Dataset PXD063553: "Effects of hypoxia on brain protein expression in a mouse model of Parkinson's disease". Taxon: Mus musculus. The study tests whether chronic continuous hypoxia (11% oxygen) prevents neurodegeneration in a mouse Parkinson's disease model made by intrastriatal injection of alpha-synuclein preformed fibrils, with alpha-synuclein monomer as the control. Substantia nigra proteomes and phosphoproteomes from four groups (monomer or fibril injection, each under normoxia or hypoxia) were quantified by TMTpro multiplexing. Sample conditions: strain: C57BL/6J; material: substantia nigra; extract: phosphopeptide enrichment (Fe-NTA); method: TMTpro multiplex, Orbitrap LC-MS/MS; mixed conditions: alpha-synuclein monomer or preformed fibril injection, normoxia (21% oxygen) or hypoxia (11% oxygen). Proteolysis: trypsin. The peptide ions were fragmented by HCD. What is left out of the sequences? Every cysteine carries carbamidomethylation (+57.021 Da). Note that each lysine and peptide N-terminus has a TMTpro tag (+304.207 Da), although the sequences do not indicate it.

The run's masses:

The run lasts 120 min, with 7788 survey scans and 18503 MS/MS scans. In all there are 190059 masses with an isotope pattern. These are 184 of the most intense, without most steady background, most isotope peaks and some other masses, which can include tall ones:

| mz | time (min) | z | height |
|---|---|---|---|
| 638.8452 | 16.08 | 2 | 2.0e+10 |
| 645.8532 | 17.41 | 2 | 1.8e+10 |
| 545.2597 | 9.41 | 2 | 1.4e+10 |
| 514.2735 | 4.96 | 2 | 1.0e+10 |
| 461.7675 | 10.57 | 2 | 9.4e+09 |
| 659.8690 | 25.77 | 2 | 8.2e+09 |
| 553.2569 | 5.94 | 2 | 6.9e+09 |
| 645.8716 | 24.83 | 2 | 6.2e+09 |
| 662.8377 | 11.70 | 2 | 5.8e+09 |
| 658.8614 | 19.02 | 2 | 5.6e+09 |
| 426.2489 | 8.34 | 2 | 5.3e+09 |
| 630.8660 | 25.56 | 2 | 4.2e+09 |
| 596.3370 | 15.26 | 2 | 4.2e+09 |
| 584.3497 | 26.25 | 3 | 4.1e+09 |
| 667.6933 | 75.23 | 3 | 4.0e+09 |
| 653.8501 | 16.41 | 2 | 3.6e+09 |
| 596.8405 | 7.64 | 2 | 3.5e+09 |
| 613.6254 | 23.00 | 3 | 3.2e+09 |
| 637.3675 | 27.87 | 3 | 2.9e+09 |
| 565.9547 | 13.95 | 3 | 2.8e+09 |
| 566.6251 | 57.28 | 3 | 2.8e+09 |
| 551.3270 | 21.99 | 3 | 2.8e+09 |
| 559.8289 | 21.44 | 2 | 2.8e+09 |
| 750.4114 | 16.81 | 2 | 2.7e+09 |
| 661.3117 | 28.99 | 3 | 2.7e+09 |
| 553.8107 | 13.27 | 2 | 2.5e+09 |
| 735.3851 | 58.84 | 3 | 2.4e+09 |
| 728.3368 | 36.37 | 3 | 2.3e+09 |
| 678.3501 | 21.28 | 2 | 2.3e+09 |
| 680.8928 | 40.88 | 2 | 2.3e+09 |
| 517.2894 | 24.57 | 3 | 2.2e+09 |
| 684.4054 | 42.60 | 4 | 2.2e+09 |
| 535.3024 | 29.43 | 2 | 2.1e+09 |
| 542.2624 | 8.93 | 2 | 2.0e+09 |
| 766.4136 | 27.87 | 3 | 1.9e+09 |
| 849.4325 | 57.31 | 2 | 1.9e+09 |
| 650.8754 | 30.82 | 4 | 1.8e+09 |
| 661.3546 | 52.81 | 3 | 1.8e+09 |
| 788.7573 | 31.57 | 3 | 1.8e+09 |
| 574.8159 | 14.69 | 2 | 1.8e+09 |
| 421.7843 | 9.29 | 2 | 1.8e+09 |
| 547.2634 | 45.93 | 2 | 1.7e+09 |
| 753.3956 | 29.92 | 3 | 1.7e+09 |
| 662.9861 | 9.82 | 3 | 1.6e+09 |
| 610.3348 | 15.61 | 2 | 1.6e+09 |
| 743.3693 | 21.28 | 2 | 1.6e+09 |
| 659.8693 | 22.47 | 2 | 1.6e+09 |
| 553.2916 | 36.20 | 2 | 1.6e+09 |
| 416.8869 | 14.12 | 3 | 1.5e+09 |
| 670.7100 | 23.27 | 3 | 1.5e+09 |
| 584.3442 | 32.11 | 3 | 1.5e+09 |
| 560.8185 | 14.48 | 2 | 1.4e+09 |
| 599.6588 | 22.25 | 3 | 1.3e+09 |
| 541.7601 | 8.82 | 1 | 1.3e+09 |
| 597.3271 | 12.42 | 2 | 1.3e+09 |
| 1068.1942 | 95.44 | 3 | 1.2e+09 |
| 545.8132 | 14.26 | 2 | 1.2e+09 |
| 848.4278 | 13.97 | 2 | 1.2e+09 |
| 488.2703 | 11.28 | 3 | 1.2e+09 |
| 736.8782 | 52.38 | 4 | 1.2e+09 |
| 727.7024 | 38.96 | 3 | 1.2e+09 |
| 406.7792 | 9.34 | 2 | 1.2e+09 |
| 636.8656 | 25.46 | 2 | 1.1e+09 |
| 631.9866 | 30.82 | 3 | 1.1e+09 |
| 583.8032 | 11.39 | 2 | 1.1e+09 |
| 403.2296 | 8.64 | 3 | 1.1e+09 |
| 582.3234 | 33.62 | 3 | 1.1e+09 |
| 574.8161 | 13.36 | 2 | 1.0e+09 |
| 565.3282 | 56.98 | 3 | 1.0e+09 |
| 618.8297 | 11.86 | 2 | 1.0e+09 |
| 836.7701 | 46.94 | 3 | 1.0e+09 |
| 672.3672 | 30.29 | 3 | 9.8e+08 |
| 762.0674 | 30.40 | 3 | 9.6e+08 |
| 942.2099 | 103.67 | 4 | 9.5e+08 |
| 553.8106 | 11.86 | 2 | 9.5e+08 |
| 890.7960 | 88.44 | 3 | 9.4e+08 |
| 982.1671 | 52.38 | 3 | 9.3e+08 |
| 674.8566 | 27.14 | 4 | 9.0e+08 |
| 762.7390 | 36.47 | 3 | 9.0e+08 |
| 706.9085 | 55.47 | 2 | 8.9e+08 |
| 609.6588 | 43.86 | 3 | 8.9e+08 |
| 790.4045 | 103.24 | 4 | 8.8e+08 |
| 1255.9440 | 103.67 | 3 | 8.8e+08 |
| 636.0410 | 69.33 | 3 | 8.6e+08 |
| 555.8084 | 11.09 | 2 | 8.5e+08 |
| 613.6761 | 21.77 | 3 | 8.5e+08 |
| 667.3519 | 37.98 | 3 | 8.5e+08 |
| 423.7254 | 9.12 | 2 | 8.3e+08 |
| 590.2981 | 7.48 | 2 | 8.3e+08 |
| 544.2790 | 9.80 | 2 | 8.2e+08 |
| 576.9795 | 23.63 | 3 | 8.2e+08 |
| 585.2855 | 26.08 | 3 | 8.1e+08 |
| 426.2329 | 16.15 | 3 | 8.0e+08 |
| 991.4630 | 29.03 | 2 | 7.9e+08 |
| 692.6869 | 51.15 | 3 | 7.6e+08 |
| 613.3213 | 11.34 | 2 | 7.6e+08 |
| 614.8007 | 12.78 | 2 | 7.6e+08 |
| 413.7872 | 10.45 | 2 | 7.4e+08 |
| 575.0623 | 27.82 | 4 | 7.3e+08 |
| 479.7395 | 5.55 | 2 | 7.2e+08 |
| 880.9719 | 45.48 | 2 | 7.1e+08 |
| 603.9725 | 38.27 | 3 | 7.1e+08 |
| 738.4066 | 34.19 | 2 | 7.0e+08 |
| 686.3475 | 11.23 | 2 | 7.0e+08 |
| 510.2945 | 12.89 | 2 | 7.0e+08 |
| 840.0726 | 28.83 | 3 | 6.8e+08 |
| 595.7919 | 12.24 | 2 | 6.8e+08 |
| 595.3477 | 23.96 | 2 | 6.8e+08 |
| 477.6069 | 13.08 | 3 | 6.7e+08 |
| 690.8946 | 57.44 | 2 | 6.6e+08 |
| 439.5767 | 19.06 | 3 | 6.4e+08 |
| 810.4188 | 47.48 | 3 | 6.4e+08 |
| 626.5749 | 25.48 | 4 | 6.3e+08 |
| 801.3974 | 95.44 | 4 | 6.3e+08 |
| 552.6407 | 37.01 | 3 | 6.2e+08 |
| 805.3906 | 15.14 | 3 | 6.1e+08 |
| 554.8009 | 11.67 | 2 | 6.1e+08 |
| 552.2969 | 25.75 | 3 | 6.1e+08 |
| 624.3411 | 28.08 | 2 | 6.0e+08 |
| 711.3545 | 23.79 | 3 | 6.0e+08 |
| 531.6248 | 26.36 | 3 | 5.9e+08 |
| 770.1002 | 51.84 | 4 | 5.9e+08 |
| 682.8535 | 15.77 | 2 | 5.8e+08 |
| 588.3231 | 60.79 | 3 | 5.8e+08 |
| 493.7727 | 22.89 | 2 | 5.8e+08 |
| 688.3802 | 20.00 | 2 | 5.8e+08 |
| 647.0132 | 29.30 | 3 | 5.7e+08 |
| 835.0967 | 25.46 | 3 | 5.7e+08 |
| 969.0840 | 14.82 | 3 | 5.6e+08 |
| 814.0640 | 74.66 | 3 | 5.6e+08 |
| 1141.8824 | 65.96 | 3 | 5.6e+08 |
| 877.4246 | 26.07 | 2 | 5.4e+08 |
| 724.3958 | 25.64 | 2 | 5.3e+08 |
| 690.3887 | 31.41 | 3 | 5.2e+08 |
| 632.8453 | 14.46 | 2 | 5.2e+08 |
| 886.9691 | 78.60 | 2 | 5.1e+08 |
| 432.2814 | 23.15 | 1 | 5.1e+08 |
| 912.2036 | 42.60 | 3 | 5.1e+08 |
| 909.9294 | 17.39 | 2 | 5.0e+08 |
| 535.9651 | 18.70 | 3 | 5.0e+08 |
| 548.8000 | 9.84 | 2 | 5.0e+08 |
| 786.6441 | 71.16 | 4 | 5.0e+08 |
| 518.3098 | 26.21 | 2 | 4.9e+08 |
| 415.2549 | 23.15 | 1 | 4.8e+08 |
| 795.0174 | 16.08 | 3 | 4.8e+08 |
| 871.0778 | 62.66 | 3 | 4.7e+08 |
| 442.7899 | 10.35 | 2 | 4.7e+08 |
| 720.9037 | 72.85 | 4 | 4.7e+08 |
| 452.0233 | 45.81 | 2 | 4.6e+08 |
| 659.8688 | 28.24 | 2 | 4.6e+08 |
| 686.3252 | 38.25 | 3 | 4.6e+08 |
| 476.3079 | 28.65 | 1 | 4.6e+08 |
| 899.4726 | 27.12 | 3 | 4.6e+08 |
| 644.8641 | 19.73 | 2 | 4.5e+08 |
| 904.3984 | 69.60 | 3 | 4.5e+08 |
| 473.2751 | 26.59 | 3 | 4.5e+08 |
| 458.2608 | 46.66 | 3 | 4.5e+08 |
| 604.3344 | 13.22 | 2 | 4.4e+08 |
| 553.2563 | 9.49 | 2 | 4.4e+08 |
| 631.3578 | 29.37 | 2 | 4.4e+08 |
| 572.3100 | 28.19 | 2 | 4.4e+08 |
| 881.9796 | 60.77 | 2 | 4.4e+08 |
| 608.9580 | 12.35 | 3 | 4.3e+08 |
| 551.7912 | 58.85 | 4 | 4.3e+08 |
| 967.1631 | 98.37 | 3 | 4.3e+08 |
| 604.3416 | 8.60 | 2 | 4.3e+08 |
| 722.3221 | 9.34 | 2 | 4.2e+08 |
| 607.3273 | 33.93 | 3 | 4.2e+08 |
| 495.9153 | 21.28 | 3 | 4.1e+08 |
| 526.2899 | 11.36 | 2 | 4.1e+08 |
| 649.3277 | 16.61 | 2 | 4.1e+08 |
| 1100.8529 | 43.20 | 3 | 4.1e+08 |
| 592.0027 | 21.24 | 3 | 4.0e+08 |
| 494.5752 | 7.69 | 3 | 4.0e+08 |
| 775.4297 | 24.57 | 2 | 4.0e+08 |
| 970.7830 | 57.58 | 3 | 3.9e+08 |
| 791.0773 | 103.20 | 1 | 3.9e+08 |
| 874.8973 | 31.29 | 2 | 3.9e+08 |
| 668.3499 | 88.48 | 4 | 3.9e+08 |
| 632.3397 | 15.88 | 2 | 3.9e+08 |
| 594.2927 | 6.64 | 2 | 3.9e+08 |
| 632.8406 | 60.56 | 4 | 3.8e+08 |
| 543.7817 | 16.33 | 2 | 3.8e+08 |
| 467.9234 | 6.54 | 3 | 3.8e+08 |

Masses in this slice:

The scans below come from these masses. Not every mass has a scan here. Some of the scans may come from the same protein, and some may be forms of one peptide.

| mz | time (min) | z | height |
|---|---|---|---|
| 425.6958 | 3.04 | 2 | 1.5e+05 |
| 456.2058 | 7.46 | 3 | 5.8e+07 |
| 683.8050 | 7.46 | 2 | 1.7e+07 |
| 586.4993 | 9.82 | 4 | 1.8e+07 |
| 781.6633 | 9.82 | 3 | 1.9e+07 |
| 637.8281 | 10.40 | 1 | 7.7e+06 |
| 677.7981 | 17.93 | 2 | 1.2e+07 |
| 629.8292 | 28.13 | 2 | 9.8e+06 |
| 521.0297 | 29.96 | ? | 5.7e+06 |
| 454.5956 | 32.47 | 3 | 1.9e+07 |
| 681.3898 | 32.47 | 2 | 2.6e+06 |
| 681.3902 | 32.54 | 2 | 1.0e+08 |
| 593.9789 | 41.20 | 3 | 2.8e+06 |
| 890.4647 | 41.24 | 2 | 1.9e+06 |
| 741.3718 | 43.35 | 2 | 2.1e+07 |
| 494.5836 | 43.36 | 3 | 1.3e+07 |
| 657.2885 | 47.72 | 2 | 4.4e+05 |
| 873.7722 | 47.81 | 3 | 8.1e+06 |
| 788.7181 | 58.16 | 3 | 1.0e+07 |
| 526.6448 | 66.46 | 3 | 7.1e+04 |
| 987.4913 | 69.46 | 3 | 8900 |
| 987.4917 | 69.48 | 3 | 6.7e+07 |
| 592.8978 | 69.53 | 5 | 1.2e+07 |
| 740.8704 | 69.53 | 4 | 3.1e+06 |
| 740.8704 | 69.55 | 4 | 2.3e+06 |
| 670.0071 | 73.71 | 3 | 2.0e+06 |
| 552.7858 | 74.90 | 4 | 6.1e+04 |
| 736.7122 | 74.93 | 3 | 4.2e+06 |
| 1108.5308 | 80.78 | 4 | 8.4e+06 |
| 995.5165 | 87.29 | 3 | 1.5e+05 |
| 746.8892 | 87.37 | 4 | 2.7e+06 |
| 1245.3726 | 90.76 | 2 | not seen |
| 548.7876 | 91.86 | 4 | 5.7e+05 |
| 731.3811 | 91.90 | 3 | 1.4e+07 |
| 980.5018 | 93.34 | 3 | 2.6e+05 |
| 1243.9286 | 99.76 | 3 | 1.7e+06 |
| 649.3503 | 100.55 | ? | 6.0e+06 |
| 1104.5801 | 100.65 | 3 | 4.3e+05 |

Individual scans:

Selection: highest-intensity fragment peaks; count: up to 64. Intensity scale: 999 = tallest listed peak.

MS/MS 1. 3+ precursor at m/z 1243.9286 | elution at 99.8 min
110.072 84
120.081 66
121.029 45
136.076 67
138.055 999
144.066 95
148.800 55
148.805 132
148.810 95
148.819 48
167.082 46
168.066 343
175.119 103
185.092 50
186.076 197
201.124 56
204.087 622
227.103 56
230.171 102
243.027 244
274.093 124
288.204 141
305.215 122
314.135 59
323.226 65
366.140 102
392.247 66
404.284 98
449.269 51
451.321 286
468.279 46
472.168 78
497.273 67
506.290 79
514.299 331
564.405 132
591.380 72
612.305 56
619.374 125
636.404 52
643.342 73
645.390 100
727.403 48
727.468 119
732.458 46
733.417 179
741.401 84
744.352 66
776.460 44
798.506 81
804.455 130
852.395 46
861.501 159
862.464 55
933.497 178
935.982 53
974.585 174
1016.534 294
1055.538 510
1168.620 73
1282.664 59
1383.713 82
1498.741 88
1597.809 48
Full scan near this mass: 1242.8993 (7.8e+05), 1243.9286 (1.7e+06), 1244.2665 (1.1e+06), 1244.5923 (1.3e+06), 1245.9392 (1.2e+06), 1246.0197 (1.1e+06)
Possible identities:
#1 SGGINAET[Phospho]PSGDDFSLSLVDTNLPSEVEPELR (prob. 0.90)
#2 SGGINAETPS[Phospho]GDDFSLSLVDTNLPSEVEPELR (prob. 0.10)
Source protein: Protein Njmu-R1 (Q9CYI0)
Fragment annotation, taking the likeliest candidate: 1055.538 = y(9); 514.299 = y(4); 1016.534 = b(8)-H3PO4; 733.417 = b(5); 933.497 = b(7); 288.204 = y(2); 804.455 = b(6); 619.374 = b(4); 305.215 = tag ion; 175.119 = y(1); 1498.741 = y(13); 1383.713 = y(12); 506.290 = b(3); 472.168 = internal PSGDD; 1168.620 = y(10); 643.342 = y(5); 591.380 = a(4); 497.273 = y(4)-NH3; 392.247 = b(1); 120.081 = imm(F); 314.135 = internal PSE; 1282.664 = y(11); 449.269 = b(2); 1597.809 = y(14); 776.460 = a(6)

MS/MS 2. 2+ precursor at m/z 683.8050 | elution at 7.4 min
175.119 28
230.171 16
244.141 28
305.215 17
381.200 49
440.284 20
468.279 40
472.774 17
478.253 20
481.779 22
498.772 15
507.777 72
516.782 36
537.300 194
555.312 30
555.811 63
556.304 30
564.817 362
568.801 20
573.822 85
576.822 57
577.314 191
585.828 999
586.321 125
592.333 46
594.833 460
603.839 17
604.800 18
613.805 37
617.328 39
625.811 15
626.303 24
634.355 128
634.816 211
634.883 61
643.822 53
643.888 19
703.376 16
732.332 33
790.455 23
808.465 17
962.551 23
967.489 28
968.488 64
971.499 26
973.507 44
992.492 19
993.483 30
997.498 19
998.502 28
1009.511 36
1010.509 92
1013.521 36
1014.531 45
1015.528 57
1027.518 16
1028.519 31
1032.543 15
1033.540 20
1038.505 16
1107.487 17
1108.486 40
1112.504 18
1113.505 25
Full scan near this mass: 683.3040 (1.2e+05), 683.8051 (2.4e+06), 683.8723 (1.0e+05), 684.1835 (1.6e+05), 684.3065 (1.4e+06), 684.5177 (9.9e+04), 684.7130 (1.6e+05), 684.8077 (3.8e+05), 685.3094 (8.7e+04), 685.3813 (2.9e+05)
Possible identities:
#1 YS[Phospho]PRHS[Phospho]R (prob. 0.99)
Source protein: Serine/arginine-rich splicing factor 1 (Srsf1, Q6PDM2)
Fragment annotation: 634.816 = parent-H3PO4++; 537.300 = b(2)-H3PO4; 634.355 = b(3)-H3PO4; 381.200 = y(3)-H3PO4; 468.279 = b(1); 732.332 = b(3); 244.141 = y(2)-H3PO4; 175.119 = y(1); 790.455 = b(4)-H3PO4; 440.284 = a(1); 305.215 = tag ion

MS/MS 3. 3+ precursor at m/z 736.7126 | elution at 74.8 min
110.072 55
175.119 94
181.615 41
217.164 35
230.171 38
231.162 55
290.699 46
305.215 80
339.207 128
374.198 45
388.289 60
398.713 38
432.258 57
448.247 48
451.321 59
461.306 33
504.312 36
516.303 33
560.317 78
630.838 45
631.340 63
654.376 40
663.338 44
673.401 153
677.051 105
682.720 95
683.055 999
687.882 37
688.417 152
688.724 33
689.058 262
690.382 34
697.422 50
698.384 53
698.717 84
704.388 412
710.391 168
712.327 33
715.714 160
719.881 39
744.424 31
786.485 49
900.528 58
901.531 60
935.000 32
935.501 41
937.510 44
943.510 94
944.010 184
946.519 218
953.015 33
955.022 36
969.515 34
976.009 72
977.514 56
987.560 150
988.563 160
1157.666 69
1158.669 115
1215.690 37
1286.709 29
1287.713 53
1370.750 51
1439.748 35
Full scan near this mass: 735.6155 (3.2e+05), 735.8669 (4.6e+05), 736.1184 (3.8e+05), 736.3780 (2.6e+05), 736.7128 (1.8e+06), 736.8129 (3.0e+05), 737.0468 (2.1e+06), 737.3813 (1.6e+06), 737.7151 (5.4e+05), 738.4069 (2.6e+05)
Possible identities:
#1 RFS[Phospho]M[Oxidation]EGISNILQSGIR (prob. 0.99)
Source protein: Fasciculation and elongation protein zeta-1 (Fez1, Q8K0X8)
Fragment annotation: 988.563 = y(9) isotope; 673.401 = y(6); 987.560 = y(9); 339.207 = b(3)-H3PO4++; 175.119 = y(1); 305.215 = tag ion; 560.317 = y(5); 1157.666 = y(11); 901.531 = y(8) isotope; 900.528 = y(8); 432.258 = y(4); 231.162 = b(1)++; 786.485 = y(7); 1286.709 = y(12)

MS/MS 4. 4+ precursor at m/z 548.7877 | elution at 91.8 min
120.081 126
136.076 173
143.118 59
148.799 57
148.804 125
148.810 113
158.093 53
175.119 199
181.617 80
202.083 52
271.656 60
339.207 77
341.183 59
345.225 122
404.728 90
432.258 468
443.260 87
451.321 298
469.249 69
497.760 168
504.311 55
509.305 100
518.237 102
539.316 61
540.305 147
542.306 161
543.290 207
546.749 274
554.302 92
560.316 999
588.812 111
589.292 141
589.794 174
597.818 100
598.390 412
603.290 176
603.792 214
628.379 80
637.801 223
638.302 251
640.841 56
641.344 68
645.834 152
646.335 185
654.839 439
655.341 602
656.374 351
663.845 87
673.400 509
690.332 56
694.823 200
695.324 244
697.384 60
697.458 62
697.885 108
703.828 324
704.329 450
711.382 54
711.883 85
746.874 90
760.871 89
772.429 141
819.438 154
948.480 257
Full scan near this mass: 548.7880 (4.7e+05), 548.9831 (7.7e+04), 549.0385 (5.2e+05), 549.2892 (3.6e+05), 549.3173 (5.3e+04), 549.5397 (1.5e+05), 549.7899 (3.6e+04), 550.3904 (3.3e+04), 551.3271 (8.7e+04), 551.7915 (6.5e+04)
Against scan 3, the neutral mass is about 15.99 Da lighter. Shared peaks include that scan's y(1), y(4), y(5) and y(6).
Possible identities:
#1 RFS[Phospho]MEGISNILQSGIR (prob. 0.99)
Source protein: Fasciculation and elongation protein zeta-1 (Fez1, Q8K0X8)
Fragment annotation: 560.316 = y(5); 655.341 = b(9)-H3PO4++ isotope; 673.400 = y(6); 432.258 = y(4); 704.329 = b(9)++ isotope; 654.839 = b(9)-H3PO4++; 656.374 = y(6)-NH3; 703.828 = b(9)++; 546.749 = b(6)++; 638.302 = b(8)-H2O++ isotope; 695.324 = b(9)-H2O++ isotope; 637.801 = b(8)-H2O++; 603.792 = b(7)++ isotope; 543.290 = y(5)-NH3; 694.823 = b(9)-H2O++; 175.119 = y(1); 603.290 = b(7)++; 497.760 = b(6)-H3PO4++; 542.306 = y(5)-H2O; 120.081 = imm(F); 345.225 = y(3); 518.237 = b(5)++; 597.818 = b(8)-H3PO4++; 554.302 = b(7)-H3PO4++; 404.728 = b(4)-H3PO4++; 711.883 = b(10)-H3PO4++ isotope; 339.207 = b(3)-H3PO4++; 469.249 = b(5)-H3PO4++; 271.656 = y(5)-H2O++; 711.382 = b(10)-H3PO4++; 158.093 = y(1)-NH3; 202.083 = internal SN

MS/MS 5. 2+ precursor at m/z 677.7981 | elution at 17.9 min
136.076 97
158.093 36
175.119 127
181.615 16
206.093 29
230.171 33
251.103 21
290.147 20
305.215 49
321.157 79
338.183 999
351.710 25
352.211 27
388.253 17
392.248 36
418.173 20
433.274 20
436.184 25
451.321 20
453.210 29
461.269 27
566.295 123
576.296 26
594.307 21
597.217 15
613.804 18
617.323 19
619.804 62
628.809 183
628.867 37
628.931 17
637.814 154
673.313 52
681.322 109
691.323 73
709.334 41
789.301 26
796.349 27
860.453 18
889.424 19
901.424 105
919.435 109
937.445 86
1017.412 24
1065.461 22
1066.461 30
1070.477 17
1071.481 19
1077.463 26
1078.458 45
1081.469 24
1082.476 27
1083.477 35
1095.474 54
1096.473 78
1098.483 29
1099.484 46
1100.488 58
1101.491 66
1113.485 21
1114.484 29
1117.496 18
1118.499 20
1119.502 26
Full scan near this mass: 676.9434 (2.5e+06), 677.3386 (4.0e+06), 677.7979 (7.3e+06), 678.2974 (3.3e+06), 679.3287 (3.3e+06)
Possible identities:
#1 SS[Phospho]DDIDYR (prob. 0.95)
Source protein: DmX-like protein 2 (Dmxl2, Q8BPN8)
Fragment annotation: 338.183 = y(2); 628.809 = parent-H3PO4++; 175.119 = y(1); 566.295 = y(4); 681.322 = y(5); 919.435 = b(6)-H3PO4; 136.076 = imm(Y); 321.157 = y(2)-NH3; 691.323 = b(4)-H3PO4; 305.215 = tag ion; 158.093 = y(1)-NH3; 392.248 = b(1); 453.210 = y(3); 461.269 = b(2)-H3PO4; 796.349 = y(6); 789.301 = b(4); 576.296 = b(3)-H3PO4; 436.184 = y(3)-NH3; 1017.412 = b(6)

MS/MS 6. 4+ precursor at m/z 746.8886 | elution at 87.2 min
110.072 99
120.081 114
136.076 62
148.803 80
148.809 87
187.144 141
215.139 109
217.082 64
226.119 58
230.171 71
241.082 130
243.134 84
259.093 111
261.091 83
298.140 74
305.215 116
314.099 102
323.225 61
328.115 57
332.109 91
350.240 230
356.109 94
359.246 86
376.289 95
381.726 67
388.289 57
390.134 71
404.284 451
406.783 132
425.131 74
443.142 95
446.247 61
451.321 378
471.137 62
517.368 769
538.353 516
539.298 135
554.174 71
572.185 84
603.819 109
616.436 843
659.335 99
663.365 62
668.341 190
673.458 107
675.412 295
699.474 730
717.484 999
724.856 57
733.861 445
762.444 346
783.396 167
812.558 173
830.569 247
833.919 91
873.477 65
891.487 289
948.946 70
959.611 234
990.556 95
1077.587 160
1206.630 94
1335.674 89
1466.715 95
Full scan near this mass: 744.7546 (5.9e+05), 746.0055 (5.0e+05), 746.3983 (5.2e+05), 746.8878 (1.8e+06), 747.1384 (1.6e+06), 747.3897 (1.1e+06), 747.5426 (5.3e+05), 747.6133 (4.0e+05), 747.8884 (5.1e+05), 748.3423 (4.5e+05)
Possible identities:
#1 VLVTIEEDDTVMEESVESHSK (prob. 0.99)
Source protein: N-acetylneuraminate-9-phosphate synthase (Nans, Q99J77)
Fragment annotation: 717.484 = b(4); 616.436 = b(3); 517.368 = b(2); 699.474 = b(4)-H2O; 538.353 = y(2); 404.284 = b(1); 733.861 = y(10)++; 451.321 = y(1); 762.444 = y(4); 675.412 = y(3); 891.487 = y(5); 830.569 = b(5); 959.611 = b(6); 668.341 = y(9)++; 812.558 = b(5)-H2O; 783.396 = y(11)++; 1077.587 = y(7); 187.144 = internal TI-CO; 539.298 = y(7)++; 241.082 = internal EE-H2O; 305.215 = tag ion; 259.093 = internal EE; 215.139 = internal TI; 603.819 = y(8)++; 314.099 = internal DDT-H2O; 110.072 = imm(H); 659.335 = y(9)-H2O++; 1466.715 = y(10); 376.289 = a(1); 990.556 = y(6); 1206.630 = y(8); 833.919 = y(12)++; 332.109 = internal DDT; 1335.674 = y(9); 243.134 = internal IE; 261.091 = internal ME; 390.134 = internal MEE; 948.946 = y(14)++; 381.726 = y(4)++; 873.477 = y(5)-H2O; 217.082 = internal DT; 446.247 = y(5)++; 724.856 = y(10)-H2O++

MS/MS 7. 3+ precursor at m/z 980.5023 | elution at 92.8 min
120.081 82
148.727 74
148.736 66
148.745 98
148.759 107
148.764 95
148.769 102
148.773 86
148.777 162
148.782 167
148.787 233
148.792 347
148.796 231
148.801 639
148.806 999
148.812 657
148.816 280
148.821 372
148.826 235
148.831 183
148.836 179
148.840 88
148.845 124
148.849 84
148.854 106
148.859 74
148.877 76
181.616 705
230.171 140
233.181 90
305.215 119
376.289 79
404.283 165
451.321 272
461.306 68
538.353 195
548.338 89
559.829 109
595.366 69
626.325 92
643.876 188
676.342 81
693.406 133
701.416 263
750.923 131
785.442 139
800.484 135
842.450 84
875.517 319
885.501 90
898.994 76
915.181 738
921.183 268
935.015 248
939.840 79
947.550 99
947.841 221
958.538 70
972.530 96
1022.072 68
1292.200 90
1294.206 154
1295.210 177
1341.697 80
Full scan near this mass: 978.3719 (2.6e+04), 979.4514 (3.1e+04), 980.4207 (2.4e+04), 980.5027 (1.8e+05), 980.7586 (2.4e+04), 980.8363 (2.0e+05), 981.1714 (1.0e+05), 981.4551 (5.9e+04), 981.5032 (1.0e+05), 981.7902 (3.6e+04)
Possible identities:
#1 VGSVLDSRVS[Phospho]VDS[Phospho]NLFVYSK (prob. 0.90)
#2 VGSVLDS[Phospho]RVSVDS[Phospho]NLFVYSK (prob. 0.10)
Source protein: DmX-like protein 2 (Dmxl2, Q8BPN8)
Fragment annotation, taking the likeliest candidate: 875.517 = b(6); 451.321 = y(1); 701.416 = y(3); 947.841 = parent-H3PO4+++; 538.353 = y(2); 643.876 = b(10)-H3PO4++; 404.283 = b(1); 800.484 = y(4); 693.406 = b(11)-H3PO4++; 750.923 = b(12)-H3PO4++; 305.215 = tag ion; 559.829 = b(8)++; 947.550 = y(5); 548.338 = b(3); 120.081 = imm(F); 376.289 = a(1); 461.306 = b(2)

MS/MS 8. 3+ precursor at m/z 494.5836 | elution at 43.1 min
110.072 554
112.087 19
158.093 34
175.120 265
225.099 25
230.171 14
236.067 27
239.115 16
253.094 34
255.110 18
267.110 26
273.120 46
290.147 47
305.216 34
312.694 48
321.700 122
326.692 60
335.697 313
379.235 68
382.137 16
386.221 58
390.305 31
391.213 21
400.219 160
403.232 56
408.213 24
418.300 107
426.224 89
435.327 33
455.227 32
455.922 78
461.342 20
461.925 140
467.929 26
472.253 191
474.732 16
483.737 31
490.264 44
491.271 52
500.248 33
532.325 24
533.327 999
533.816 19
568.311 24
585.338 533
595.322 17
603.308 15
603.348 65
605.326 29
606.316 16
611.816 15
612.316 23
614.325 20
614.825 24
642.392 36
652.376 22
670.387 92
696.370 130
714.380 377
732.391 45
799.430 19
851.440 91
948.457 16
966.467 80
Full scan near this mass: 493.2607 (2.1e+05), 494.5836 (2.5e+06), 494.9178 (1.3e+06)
Possible identities:
#1 LDHELS[Phospho]LDR (prob. 0.99)
Source protein: DmX-like protein 2 (Dmxl2, Q8BPN8)
Fragment annotation: 533.327 = b(2); 110.072 = imm(H); 585.338 = y(5)-H3PO4; 714.380 = y(6)-H3PO4; 335.697 = b(3)++; 175.120 = y(1); 472.253 = y(4)-H3PO4; 400.219 = b(4)++; 461.925 = parent-H3PO4+++; 418.300 = b(1); 670.387 = b(3); 851.440 = y(7)-H3PO4; 426.224 = y(7)-H3PO4++; 966.467 = y(8)-H3PO4; 326.692 = b(3)-H2O++; 403.232 = y(3); 491.271 = b(6)-H3PO4++; 290.147 = y(2); 273.120 = y(2)-NH3; 642.392 = a(3); 158.093 = y(1)-NH3; 253.094 = internal DH; 305.216 = tag ion; 483.737 = y(8)-H3PO4++; 390.305 = a(1); 605.326 = b(8)-H3PO4++; 267.110 = internal HE; 225.099 = internal DH-CO; 652.376 = b(3)-H2O; 391.213 = b(4)-H2O++; 799.430 = b(4); 112.087 = imm(R-NH3); 382.137 = internal DHE; 239.115 = internal HE-CO

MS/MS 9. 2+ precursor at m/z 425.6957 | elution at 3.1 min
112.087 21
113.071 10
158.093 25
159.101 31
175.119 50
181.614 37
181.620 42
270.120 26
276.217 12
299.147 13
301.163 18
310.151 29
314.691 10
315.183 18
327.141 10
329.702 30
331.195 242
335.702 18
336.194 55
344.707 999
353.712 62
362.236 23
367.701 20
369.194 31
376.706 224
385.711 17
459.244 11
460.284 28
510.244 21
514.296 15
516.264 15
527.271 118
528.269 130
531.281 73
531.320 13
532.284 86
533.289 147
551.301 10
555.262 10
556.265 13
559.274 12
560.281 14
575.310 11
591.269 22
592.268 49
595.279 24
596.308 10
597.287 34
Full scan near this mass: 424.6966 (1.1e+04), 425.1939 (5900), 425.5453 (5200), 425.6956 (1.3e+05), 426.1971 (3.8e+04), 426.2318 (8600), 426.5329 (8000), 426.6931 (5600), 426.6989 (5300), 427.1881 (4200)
Possible identities: not identified

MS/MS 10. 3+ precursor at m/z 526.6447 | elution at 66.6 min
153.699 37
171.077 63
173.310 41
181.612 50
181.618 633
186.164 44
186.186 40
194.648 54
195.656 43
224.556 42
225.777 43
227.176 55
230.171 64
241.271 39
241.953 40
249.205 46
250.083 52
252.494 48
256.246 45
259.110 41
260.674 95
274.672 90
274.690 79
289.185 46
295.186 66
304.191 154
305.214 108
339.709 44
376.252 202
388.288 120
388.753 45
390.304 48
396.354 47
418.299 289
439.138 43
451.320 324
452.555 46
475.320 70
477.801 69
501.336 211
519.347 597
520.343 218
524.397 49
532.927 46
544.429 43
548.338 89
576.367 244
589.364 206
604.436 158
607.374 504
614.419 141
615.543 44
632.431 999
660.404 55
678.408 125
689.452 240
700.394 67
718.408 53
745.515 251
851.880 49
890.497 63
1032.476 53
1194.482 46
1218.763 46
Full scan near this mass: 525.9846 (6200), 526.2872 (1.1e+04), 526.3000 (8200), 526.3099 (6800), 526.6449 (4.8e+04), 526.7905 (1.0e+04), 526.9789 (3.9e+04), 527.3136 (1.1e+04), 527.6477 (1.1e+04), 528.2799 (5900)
Possible identities:
#1 ITLLQSS[Phospho]K (prob. 0.90)
Source protein: CBP80/20-dependent translation initiation factor (Ctif, Q6PEE2)
Fragment annotation: 632.431 = b(3); 519.347 = b(2); 607.374 = y(3)-H3PO4; 451.320 = y(1); 418.299 = b(1); 745.515 = b(4); 520.343 = y(2)-H3PO4; 501.336 = b(2)-H2O; 604.436 = a(3); 304.191 = y(3)-H3PO4++; 614.419 = b(3)-H2O; 305.214 = tag ion; 260.674 = y(2)-H3PO4++; 227.176 = internal LL; 390.304 = a(1)

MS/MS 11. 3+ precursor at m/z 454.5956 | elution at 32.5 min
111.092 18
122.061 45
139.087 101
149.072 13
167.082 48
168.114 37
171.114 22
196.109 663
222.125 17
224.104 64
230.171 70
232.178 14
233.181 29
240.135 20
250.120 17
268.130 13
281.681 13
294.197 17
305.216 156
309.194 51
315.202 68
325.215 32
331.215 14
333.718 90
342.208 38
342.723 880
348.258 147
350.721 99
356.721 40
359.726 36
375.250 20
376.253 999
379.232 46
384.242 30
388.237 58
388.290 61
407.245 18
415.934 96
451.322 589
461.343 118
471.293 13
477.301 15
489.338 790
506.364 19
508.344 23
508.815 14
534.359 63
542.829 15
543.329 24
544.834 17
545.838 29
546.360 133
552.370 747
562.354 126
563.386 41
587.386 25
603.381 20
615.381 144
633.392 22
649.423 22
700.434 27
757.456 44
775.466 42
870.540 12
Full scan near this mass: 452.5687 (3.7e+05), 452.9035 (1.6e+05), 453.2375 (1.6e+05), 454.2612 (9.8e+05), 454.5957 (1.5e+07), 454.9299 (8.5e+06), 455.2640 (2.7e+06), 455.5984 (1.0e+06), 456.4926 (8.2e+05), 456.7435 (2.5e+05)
Possible identities:
#1 ALGS[Phospho]PTK (prob. 0.99)
Source protein: N-acetylneuraminate-9-phosphate synthase (Nans, Q99J77)
Fragment annotation: 376.253 = b(1); 489.338 = b(2); 552.370 = y(2); 451.322 = y(1); 305.216 = tag ion; 348.258 = a(1); 615.381 = b(4)-H3PO4; 546.360 = b(3); 461.343 = a(2); 534.359 = y(2)-H2O; 388.237 = y(5)-H3PO4++; 775.466 = y(5)-H3PO4; 359.726 = y(4)-H3PO4++; 325.215 = y(3)++; 649.423 = y(3); 171.114 = internal LG

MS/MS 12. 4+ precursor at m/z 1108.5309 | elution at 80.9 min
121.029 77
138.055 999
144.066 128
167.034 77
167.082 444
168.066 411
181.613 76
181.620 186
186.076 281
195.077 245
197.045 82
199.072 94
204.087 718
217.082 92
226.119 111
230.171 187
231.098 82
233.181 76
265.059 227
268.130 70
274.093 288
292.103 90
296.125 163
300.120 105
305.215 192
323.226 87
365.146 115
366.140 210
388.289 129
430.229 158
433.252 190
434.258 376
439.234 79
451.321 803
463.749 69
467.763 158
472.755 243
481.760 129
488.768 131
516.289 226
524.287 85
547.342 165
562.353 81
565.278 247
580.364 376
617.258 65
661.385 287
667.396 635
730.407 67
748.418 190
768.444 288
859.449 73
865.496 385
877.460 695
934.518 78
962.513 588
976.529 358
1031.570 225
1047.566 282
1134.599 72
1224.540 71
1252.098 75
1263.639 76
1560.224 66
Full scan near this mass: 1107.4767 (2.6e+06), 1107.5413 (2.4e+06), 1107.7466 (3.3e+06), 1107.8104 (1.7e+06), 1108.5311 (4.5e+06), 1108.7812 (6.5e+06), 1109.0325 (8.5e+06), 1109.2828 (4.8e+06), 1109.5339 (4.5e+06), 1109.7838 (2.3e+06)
Possible identities:
#1 ELNSEVASETESTVDSEFSRPQFEDLAPS[Phospho]PTSEK (prob. 0.90)
Source protein: Dystrobrevin alpha (Dtna, Q9D2N4)
Fragment annotation: 451.321 = y(1); 877.460 = b(5); 667.396 = y(3); 865.496 = y(5); 580.364 = y(2); 434.258 = b(1); 976.529 = b(6); 768.444 = y(4); 661.385 = b(3); 1047.566 = b(7); 565.278 = y(7)++; 265.059 = internal PS[Phospho]; 516.289 = y(7)-H3PO4++; 1031.570 = y(7)-H3PO4; 305.215 = tag ion; 748.418 = b(4); 433.252 = y(5)++; 547.342 = b(2); 467.763 = y(6)-H3PO4++; 226.119 = internal PQ; 199.072 = internal SE-H2O; 217.082 = internal SE; 231.098 = internal ET; 562.353 = y(2)-H2O; 934.518 = y(6)-H3PO4; 1263.639 = b(9); 859.449 = b(5)-H2O; 1134.599 = b(8); 730.407 = b(4)-H2O; 617.258 = internal PQFED

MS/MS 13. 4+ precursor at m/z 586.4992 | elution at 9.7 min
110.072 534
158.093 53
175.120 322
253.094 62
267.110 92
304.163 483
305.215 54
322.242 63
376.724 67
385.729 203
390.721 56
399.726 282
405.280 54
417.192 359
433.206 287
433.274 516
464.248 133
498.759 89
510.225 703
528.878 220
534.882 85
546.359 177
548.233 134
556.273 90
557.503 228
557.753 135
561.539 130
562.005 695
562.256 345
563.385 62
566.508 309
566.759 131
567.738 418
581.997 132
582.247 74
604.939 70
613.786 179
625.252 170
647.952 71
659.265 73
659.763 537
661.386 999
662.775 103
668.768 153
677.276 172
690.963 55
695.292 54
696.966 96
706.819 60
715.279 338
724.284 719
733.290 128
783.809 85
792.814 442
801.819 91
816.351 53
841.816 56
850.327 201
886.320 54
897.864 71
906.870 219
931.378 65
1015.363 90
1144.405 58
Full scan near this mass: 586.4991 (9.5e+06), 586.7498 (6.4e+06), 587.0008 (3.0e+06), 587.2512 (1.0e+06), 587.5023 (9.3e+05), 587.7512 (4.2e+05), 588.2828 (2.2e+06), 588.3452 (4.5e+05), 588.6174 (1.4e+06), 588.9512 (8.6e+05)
Possible identities:
#1 QLDHES[Phospho]DDADREDEER (prob. 0.99)
Source protein: DmX-like protein 2 (Dmxl2, Q8BPN8)
Fragment annotation: 661.386 = b(3); 724.284 = y(12)-H3PO4++; 510.225 = y(8)++; 562.005 = parent-H3PO4++++; 659.763 = y(11)-H3PO4++; 110.072 = imm(H); 433.274 = b(1); 304.163 = y(2); 792.814 = y(13)-H3PO4++; 567.738 = y(9)++; 417.192 = y(6)++; 562.256 = parent-H3PO4++++ isotope; 175.120 = y(1); 433.206 = y(3); 399.726 = b(4)++; 906.870 = y(15)-H3PO4++; 850.327 = y(14)-H3PO4++; 613.786 = b(8)-H3PO4++; 546.359 = b(2); 677.276 = y(5); 625.252 = y(10)++; 548.233 = y(4); 464.248 = b(5)++; 581.997 = parent-H2O++++; 561.539 = y(13)+++; 662.775 = b(8)++; 267.110 = internal HE; 556.273 = b(7)-H3PO4++; 498.759 = b(6)-H3PO4++; 582.247 = parent-NH3++++; 659.265 = y(5)-H2O; 931.378 = y(7)-NH3; 253.094 = internal DH; 706.819 = b(10)-H3PO4++; 390.721 = b(4)-H2O++; 305.215 = tag ion; 405.280 = a(1); 158.093 = y(1)-NH3; 816.351 = y(6)-NH3

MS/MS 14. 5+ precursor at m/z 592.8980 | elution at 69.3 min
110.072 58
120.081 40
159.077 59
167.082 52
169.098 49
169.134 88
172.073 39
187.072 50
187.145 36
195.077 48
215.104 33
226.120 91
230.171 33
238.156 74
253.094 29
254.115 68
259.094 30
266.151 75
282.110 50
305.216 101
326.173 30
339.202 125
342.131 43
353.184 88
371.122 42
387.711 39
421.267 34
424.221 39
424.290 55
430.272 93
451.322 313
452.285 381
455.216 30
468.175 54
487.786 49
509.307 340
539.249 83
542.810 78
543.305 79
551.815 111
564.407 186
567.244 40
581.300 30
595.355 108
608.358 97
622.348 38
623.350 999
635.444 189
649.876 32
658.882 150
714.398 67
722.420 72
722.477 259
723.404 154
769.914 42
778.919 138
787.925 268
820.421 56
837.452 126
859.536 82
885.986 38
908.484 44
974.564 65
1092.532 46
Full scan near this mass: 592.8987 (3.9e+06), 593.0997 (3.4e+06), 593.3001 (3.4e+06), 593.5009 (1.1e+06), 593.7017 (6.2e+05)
Possible identities:
#1 FGNVDADS[Phospho]PVEETIQDHSALK (prob. 0.98)
Source protein: DmX-like protein 2 (Dmxl2, Q8BPN8)
Fragment annotation: 623.350 = b(3); 452.285 = b(1); 509.307 = b(2); 451.322 = y(1); 787.925 = y(11)++; 722.477 = y(4); 635.444 = y(3); 564.407 = y(2); 723.404 = y(10)++; 658.882 = y(9)++; 778.919 = y(11)-H2O++; 837.452 = b(5); 551.815 = y(7)++; 595.355 = a(3); 305.216 = tag ion; 608.358 = y(8)++; 430.272 = y(5)++; 859.536 = y(5); 543.305 = y(7)-NH3++; 542.810 = y(7)-H2O++; 722.420 = b(4); 714.398 = y(10)-H2O++; 974.564 = y(6); 159.077 = internal SA; 110.072 = imm(H); 820.421 = b(5)-NH3; 424.290 = a(1); 187.072 = internal DA; 487.786 = y(6)++; 1092.532 = b(8)-H3PO4; 908.484 = b(6); 120.081 = imm(F); 172.073 = internal GN; 885.986 = y(13)++; 421.267 = y(5)-H2O++; 215.104 = internal VD; 649.876 = y(9)-H2O++; 326.173 = internal PVE; 259.094 = internal EE; 455.216 = internal PVEE; 253.094 = internal DH

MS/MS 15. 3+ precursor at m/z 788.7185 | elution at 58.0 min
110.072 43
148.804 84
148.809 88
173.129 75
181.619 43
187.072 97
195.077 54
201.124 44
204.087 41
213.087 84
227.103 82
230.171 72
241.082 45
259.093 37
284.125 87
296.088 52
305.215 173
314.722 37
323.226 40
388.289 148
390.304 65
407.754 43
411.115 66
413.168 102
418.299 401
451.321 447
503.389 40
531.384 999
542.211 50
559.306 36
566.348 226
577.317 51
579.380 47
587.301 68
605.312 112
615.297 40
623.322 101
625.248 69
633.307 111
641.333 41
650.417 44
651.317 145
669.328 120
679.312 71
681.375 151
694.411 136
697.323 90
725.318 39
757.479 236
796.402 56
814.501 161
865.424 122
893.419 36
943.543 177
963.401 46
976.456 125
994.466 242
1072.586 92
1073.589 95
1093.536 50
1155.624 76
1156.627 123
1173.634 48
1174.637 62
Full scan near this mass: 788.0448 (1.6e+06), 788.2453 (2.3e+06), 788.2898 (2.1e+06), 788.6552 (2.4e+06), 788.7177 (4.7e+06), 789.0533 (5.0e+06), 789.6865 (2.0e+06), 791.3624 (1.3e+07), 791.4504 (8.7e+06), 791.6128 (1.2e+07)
Possible identities:
#1 LLPEGEETVES[Phospho]DDDK (prob. 0.99)
Source protein: UPF0690 protein C1orf52 homolog (Q9CWU4)
Fragment annotation: 531.384 = b(2); 451.321 = y(1); 418.299 = b(1); 994.466 = y(6)-H3PO4; 757.479 = b(4); 566.348 = y(2); 943.543 = b(6); 305.215 = tag ion; 814.501 = b(5); 681.375 = y(3); 865.424 = y(5)-H3PO4; 413.168 = internal PEGE; 187.072 = internal EG; 1073.589 = b(7) isotope; 1072.586 = b(7); 284.125 = internal PEG; 227.103 = internal PE; 1155.624 = b(8)-H2O; 173.129 = internal TV-CO; 390.304 = a(1); 1174.637 = b(8) isotope; 796.402 = y(4); 542.211 = internal PEGEE; 1093.536 = y(7)-H3PO4; 1173.634 = b(8); 963.401 = y(5); 241.082 = internal EE-H2O; 201.124 = internal TV; 503.389 = a(2); 259.093 = internal EE

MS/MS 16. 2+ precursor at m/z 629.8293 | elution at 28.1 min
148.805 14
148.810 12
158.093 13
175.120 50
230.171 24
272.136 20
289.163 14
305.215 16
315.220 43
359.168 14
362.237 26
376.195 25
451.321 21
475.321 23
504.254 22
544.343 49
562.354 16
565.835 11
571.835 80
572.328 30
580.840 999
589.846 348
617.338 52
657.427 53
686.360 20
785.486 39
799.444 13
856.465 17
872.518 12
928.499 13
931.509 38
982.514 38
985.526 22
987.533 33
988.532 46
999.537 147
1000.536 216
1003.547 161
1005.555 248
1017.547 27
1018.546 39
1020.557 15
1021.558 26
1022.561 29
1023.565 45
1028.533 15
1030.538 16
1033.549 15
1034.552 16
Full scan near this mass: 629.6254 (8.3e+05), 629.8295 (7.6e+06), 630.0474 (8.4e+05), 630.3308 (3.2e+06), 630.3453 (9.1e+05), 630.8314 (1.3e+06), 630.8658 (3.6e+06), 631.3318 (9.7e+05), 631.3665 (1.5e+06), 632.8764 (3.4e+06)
Possible identities:
#1 GLS[Phospho]LQSNR (prob. 0.99)
Source protein: Fasciculation and elongation protein zeta-1 (Fez1, Q8K0X8)
Fragment annotation: 580.840 = parent-H3PO4++; 657.427 = b(4)-H3PO4; 617.338 = y(5); 175.120 = y(1); 544.343 = b(3)-H3PO4; 785.486 = b(5)-H3PO4; 362.237 = b(1); 376.195 = y(3); 475.321 = b(2); 504.254 = y(4); 686.360 = y(6)-H3PO4; 272.136 = y(2)-NH3; 305.215 = tag ion; 359.168 = y(3)-NH3; 289.163 = y(2); 799.444 = y(7)-H3PO4; 158.093 = y(1)-NH3; 872.518 = b(6)-H3PO4

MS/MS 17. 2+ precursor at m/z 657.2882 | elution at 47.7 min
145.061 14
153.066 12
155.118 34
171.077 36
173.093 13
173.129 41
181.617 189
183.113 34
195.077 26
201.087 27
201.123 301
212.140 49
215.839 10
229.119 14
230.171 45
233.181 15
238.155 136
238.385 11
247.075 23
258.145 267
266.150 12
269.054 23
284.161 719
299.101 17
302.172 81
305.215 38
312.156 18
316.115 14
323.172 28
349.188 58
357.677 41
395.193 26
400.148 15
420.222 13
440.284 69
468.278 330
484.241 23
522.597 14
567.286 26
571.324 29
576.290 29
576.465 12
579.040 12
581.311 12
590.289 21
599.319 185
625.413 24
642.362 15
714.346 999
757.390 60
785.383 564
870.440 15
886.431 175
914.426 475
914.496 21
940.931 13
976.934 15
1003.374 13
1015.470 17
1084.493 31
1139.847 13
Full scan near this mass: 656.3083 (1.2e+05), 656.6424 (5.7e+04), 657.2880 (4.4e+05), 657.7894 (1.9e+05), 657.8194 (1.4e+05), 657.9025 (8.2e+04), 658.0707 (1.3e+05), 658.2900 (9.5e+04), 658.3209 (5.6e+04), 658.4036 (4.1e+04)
Possible identities:
#1 YMDAETS[Phospho]L (prob. 0.99)
Source protein: Sodium bicarbonate cotransporter 3 (Slc4a7, Q8BTY2)
Fragment annotation: 714.346 = b(3); 785.383 = b(4); 914.426 = b(5); 468.278 = b(1); 201.123 = y(2)-H3PO4; 599.319 = b(2); 886.431 = a(5); 302.172 = y(3)-H3PO4; 440.284 = a(1); 757.390 = a(4); 305.215 = tag ion; 1084.493 = b(7)-H3PO4; 571.324 = a(2); 201.087 = internal AE; 269.054 = internal TS[Phospho]; 247.075 = internal MD; 1015.470 = b(6); 299.101 = y(2); 400.148 = y(3); 316.115 = internal DAE; 173.093 = internal AE-CO; 581.311 = b(2)-H2O

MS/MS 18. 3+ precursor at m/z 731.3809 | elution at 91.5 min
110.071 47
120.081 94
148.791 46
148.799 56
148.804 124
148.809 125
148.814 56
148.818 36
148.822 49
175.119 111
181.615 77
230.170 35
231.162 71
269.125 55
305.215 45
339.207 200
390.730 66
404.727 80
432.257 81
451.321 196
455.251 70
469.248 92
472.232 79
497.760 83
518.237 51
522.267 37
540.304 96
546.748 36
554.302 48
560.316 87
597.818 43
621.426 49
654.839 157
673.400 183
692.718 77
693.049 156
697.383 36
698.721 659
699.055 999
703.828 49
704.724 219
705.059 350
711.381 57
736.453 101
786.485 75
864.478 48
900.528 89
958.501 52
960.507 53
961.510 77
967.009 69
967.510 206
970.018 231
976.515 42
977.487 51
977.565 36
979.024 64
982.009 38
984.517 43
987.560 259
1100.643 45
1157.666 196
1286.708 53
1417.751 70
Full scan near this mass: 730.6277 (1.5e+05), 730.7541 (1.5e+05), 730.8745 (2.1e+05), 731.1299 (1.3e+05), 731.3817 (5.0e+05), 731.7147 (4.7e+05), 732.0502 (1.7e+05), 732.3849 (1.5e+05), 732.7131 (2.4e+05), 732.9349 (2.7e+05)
The same neutral mass as scan 4, in a different charge state and at about the same time. Recurring here: scan 4's b(5)++, b(6)++, b(9)++, y(1), y(4), y(5) and y(6).
Possible identities:
#1 RFS[Phospho]MEGISNILQSGIR (prob. 0.99)
Source protein: Fasciculation and elongation protein zeta-1 (Fez1, Q8K0X8)
Fragment annotation: 699.055 = parent-H3PO4+++ isotope; 698.721 = parent-H3PO4+++; 987.560 = y(9); 339.207 = b(3)-H3PO4++; 1157.666 = y(11); 673.400 = y(6); 654.839 = b(9)-H3PO4++; 175.119 = y(1); 120.081 = imm(F); 469.248 = b(5)-H3PO4++; 900.528 = y(8); 560.316 = y(5); 497.760 = b(6)-H3PO4++; 432.257 = y(4); 404.727 = b(4)-H3PO4++; 786.485 = y(7); 231.162 = b(1)++; 1417.751 = y(13); 711.381 = b(10)-H3PO4++; 1286.708 = y(12); 518.237 = b(5)++; 703.828 = b(9)++; 554.302 = b(7)-H3PO4++; 1100.643 = y(10); 305.215 = tag ion; 597.818 = b(8)-H3PO4++; 546.748 = b(6)++

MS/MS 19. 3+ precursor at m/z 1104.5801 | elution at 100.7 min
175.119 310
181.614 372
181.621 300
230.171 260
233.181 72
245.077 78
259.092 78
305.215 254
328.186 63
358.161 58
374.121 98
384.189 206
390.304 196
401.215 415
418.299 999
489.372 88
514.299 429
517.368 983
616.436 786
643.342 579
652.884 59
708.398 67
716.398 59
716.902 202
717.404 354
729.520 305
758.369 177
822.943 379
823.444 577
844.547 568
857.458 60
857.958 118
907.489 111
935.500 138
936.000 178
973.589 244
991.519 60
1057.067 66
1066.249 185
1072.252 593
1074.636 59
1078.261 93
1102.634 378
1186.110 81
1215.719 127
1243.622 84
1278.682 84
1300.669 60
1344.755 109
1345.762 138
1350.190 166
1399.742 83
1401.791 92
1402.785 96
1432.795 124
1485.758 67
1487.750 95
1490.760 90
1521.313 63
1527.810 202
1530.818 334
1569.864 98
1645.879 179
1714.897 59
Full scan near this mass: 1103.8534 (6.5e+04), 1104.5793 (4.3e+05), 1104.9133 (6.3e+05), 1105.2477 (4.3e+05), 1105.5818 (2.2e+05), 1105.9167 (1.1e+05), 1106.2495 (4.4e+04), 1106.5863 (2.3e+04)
Possible identities:
#1 LVVLDEELEGVS[Phospho]PDELKDELPER (prob. 0.99)
Source protein: Glia maturation factor beta (Gmfb, Q9CQI3)
Fragment annotation: 418.299 = b(1); 517.368 = b(2); 616.436 = b(3); 643.342 = y(5); 823.444 = y(11)++ isotope; 844.547 = b(5); 514.299 = y(4); 401.215 = y(3); 822.943 = y(11)++; 1102.634 = b(7); 175.119 = y(1); 729.520 = b(4); 305.215 = tag ion; 973.589 = b(6); 384.189 = y(3)-NH3; 716.902 = y(9)++; 390.304 = a(1); 936.000 = y(14)-H3PO4++ isotope; 758.369 = y(6); 1345.762 = b(9) isotope; 935.500 = y(14)-H3PO4++; 1215.719 = b(8); 1432.795 = y(9); 857.958 = y(12)-H3PO4++ isotope; 1344.755 = b(9); 374.121 = internal DEE; 1569.864 = b(12)-H3PO4; 1402.785 = b(10) isotope; 1401.791 = b(10); 489.372 = a(2); 259.092 = internal EE; 245.077 = internal DE; 328.186 = internal VLD; 857.458 = y(12)-H3PO4++; 1074.636 = a(7); 358.161 = internal LDE

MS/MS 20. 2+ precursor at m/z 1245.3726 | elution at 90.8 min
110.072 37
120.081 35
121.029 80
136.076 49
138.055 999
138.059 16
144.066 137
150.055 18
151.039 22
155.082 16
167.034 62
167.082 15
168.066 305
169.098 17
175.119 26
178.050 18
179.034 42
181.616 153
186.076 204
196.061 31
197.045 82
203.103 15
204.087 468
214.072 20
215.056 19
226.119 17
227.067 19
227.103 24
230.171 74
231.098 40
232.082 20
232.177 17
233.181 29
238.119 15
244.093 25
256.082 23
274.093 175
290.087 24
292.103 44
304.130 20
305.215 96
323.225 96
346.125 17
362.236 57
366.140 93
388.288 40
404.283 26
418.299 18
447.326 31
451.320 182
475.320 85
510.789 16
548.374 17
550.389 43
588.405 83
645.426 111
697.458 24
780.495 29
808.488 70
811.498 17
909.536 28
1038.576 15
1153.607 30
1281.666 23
Possible identities: no peptide assigned

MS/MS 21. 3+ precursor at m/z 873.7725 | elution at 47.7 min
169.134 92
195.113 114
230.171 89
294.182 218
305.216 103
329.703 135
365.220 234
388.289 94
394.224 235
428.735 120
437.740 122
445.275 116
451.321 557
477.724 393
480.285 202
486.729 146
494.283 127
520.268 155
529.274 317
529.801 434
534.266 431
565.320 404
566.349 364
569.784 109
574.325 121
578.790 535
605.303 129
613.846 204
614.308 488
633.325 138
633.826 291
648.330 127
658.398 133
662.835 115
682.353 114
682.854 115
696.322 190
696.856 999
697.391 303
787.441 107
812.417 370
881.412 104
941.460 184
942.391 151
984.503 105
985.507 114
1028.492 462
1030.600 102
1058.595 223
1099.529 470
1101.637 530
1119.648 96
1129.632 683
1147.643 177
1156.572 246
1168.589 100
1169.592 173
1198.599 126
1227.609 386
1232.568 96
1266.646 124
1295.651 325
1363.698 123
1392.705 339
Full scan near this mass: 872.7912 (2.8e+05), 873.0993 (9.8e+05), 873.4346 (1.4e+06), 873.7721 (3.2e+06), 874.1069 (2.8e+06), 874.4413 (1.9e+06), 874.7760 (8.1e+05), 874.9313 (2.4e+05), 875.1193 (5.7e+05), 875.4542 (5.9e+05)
Possible identities:
#1 RQS[Phospho]ESIAAPPVASEDMDK (prob. 0.98)
Source protein: DmX-like protein 2 (Dmxl2, Q8BPN8)
Fragment annotation: 696.856 = y(10)++; 1129.632 = b(8)-H3PO4; 451.321 = y(1); 578.790 = b(7)++; 614.308 = b(8)++; 1099.529 = y(7); 1028.492 = y(6); 529.801 = b(7)-H3PO4++; 534.266 = b(6)-H2O++; 565.320 = b(8)-H3PO4++; 477.724 = b(5)-H2O++; 1227.609 = b(8); 812.417 = y(4); 566.349 = y(2); 1392.705 = y(10); 1295.651 = y(9); 697.391 = y(3); 1156.572 = b(7); 394.224 = b(4)-H3PO4++; 365.220 = internal APPV; 1058.595 = b(7)-H3PO4; 294.182 = internal PPV; 613.846 = b(9)-H3PO4++; 941.460 = y(5); 486.729 = b(5)++; 329.703 = b(3)-H3PO4++; 658.398 = b(3)-H3PO4; 605.303 = b(8)-H2O++; 494.283 = b(6)-H3PO4++; 648.330 = y(9)++; 1198.599 = y(8); 437.740 = b(5)-H3PO4++; 662.835 = b(9)++; 195.113 = internal PP; 569.784 = b(7)-H2O++; 787.441 = b(4)-H3PO4; 305.216 = tag ion

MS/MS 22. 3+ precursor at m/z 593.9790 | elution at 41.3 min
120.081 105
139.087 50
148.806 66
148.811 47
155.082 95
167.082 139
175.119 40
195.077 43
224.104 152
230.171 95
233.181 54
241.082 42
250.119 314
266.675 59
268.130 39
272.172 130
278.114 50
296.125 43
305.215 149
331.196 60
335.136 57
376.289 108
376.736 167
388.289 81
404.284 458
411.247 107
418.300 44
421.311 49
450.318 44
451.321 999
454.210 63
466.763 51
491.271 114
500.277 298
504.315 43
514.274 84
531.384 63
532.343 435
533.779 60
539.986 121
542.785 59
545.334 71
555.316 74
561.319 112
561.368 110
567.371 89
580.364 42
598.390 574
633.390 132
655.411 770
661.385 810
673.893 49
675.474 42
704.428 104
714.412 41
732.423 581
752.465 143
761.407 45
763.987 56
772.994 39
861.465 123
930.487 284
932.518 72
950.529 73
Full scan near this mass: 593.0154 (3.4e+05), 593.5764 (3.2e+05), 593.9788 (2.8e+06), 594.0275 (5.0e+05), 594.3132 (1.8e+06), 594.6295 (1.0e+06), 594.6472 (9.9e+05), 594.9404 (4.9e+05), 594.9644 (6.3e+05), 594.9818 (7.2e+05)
Possible identities:
#1 VQEAES[Phospho]PGFK (prob. 0.99)
Source protein: Sodium-dependent phosphate transporter 2 (Slc20a2, Q80UP8)
Fragment annotation: 451.321 = y(1); 661.385 = b(3); 655.411 = y(3); 732.423 = b(4); 598.390 = y(2); 404.284 = b(1); 532.343 = b(2); 930.487 = b(6)-H3PO4; 376.736 = y(4)++; 305.215 = tag ion; 752.465 = y(4); 633.390 = a(3); 861.465 = b(5); 561.319 = parent-H3PO4+++; 376.289 = a(1); 411.247 = y(5)-H3PO4++; 120.081 = imm(F); 704.428 = a(4); 155.082 = internal PG; 950.529 = y(6)-H3PO4; 714.412 = b(4)-H2O

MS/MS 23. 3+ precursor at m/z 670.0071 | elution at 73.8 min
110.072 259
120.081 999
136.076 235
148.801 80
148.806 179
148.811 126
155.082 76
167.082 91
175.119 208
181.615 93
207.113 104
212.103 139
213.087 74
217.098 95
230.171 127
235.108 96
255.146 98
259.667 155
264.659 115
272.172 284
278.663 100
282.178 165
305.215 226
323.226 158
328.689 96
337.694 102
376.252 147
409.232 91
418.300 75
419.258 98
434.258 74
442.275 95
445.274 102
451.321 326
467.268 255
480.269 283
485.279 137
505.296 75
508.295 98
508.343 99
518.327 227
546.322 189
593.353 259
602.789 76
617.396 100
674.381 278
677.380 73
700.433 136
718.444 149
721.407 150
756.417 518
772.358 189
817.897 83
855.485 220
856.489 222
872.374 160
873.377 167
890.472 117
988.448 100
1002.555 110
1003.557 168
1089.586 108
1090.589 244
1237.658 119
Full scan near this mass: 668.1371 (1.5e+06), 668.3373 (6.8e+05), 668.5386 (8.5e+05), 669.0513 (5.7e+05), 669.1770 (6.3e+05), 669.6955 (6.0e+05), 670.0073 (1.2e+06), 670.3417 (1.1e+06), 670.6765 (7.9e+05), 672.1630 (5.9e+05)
Possible identities:
#1 AS[Phospho]TQFSFVYLAHPR (prob. 0.80)
#2 AST[Phospho]QFSFVYLAHPR (prob. 0.15)
Source protein: DmX-like protein 2 (Dmxl2, Q8BPN8)
Fragment annotation, taking the likeliest candidate: 120.081 = imm(F); 756.417 = y(6); 272.172 = y(2); 480.269 = y(4); 674.381 = b(4)-H3PO4; 593.353 = y(5); 110.072 = imm(H); 136.076 = imm(Y); 305.215 = tag ion; 856.489 = y(7) isotope; 855.485 = y(7); 175.119 = y(1); 546.322 = b(3)-H3PO4; 772.358 = b(4); 376.252 = b(1); 1002.555 = y(8); 1089.586 = y(9); 207.113 = internal FS-CO; 445.274 = b(2)-H3PO4; 988.448 = b(6)-H2O; 255.146 = y(2)-NH3; 235.108 = internal FS; 217.098 = internal FS-H2O; 409.232 = y(3)

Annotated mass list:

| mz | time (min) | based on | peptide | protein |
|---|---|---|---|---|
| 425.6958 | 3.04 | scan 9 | not assigned | - |
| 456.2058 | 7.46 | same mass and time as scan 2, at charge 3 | YS[Phospho]PRHS[Phospho]R | Srsf1 |
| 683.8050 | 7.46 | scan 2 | YS[Phospho]PRHS[Phospho]R | Srsf1 |
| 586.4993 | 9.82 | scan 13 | QLDHES[Phospho]DDADREDEER | Dmxl2 |
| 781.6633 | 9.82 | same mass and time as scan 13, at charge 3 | QLDHES[Phospho]DDADREDEER | Dmxl2 |
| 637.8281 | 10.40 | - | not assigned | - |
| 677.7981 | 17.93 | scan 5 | SS[Phospho]DDIDYR | Dmxl2 |
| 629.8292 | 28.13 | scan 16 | GLS[Phospho]LQSNR | Fez1 |
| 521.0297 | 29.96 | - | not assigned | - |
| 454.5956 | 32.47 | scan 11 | ALGS[Phospho]PTK | Nans |
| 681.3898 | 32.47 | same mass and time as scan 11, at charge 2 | ALGS[Phospho]PTK | Nans |
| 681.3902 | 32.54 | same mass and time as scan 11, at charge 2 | ALGS[Phospho]PTK | Nans |
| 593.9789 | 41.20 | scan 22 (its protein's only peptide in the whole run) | VQEAES[Phospho]PGFK | Slc20a2 (rests on one peptide) |
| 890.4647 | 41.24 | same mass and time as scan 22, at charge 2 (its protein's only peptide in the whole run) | VQEAES[Phospho]PGFK | Slc20a2 (rests on one peptide) |
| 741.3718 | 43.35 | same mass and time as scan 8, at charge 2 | LDHELS[Phospho]LDR | Dmxl2 |
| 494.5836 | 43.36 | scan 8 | LDHELS[Phospho]LDR | Dmxl2 |
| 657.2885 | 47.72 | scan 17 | YMDAETS[Phospho]L | Slc4a7 |
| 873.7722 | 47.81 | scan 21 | RQS[Phospho]ESIAAPPVASEDMDK | Dmxl2 |
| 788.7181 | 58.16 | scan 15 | LLPEGEETVES[Phospho]DDDK | UPF0690 protein C1orf52 homolog (Q9CWU4) |
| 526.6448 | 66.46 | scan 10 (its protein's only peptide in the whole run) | ITLLQSS[Phospho]K | Ctif (rests on one peptide) |
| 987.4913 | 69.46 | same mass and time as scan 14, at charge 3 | FGNVDADS[Phospho]PVEETIQDHSALK | Dmxl2 |
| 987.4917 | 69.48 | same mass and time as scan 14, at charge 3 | FGNVDADS[Phospho]PVEETIQDHSALK | Dmxl2 |
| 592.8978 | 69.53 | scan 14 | FGNVDADS[Phospho]PVEETIQDHSALK | Dmxl2 |
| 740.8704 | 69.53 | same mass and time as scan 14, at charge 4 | FGNVDADS[Phospho]PVEETIQDHSALK | Dmxl2 |
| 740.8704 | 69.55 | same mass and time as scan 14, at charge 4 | FGNVDADS[Phospho]PVEETIQDHSALK | Dmxl2 |
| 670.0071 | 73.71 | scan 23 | AS[Phospho]TQFSFVYLAHPR (site uncertain) | Dmxl2 |
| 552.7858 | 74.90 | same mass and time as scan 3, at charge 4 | RFS[Phospho]M[Oxidation]EGISNILQSGIR | Fez1 |
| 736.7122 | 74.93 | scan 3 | RFS[Phospho]M[Oxidation]EGISNILQSGIR | Fez1 |
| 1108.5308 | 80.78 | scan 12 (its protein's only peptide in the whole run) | ELNSEVASETESTVDSEFSRPQFEDLAPS[Phospho]PTSEK | Dtna (rests on one peptide) |
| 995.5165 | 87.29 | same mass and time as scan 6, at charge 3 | VLVTIEEDDTVMEESVESHSK | Nans |
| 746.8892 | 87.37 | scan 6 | VLVTIEEDDTVMEESVESHSK | Nans |
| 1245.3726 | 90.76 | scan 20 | not assigned | - |
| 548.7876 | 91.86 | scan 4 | RFS[Phospho]MEGISNILQSGIR | Fez1 |
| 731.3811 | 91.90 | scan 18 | RFS[Phospho]MEGISNILQSGIR | Fez1 |
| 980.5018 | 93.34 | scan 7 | VGSVLDSRVS[Phospho]VDS[Phospho]NLFVYSK (site uncertain) | Dmxl2 |
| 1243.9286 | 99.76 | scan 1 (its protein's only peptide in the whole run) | SGGINAET[Phospho]PSGDDFSLSLVDTNLPSEVEPELR (site uncertain) | Protein Njmu-R1 (Q9CYI0) (rests on one peptide) |
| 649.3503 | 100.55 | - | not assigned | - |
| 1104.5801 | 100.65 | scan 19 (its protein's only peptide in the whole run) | LVVLDEELEGVS[Phospho]PDELKDELPER | Gmfb (rests on one peptide) |

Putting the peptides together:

- Scans 3, 4, 16 and 18: 2 peptides of Fasciculation and elongation protein zeta-1 (Fez1, Q8K0X8). These scans cover residues 296-303 and 314-329 of its 392 residues.
- Scans 5, 7, 8, 13, 14, 21 and 23: 7 peptides of DmX-like protein 2 (Dmxl2, Q8BPN8). These scans cover residues 220-233, 418-433, 446-454, 1132-1151, 1281-1301, 2392-2409 and 2707-2714 of its 3032 residues.
- Scans 6 and 11: 2 peptides of N-acetylneuraminate-9-phosphate synthase (Nans, Q99J77). These scans cover residues 272-278 and 335-355 of its 359 residues.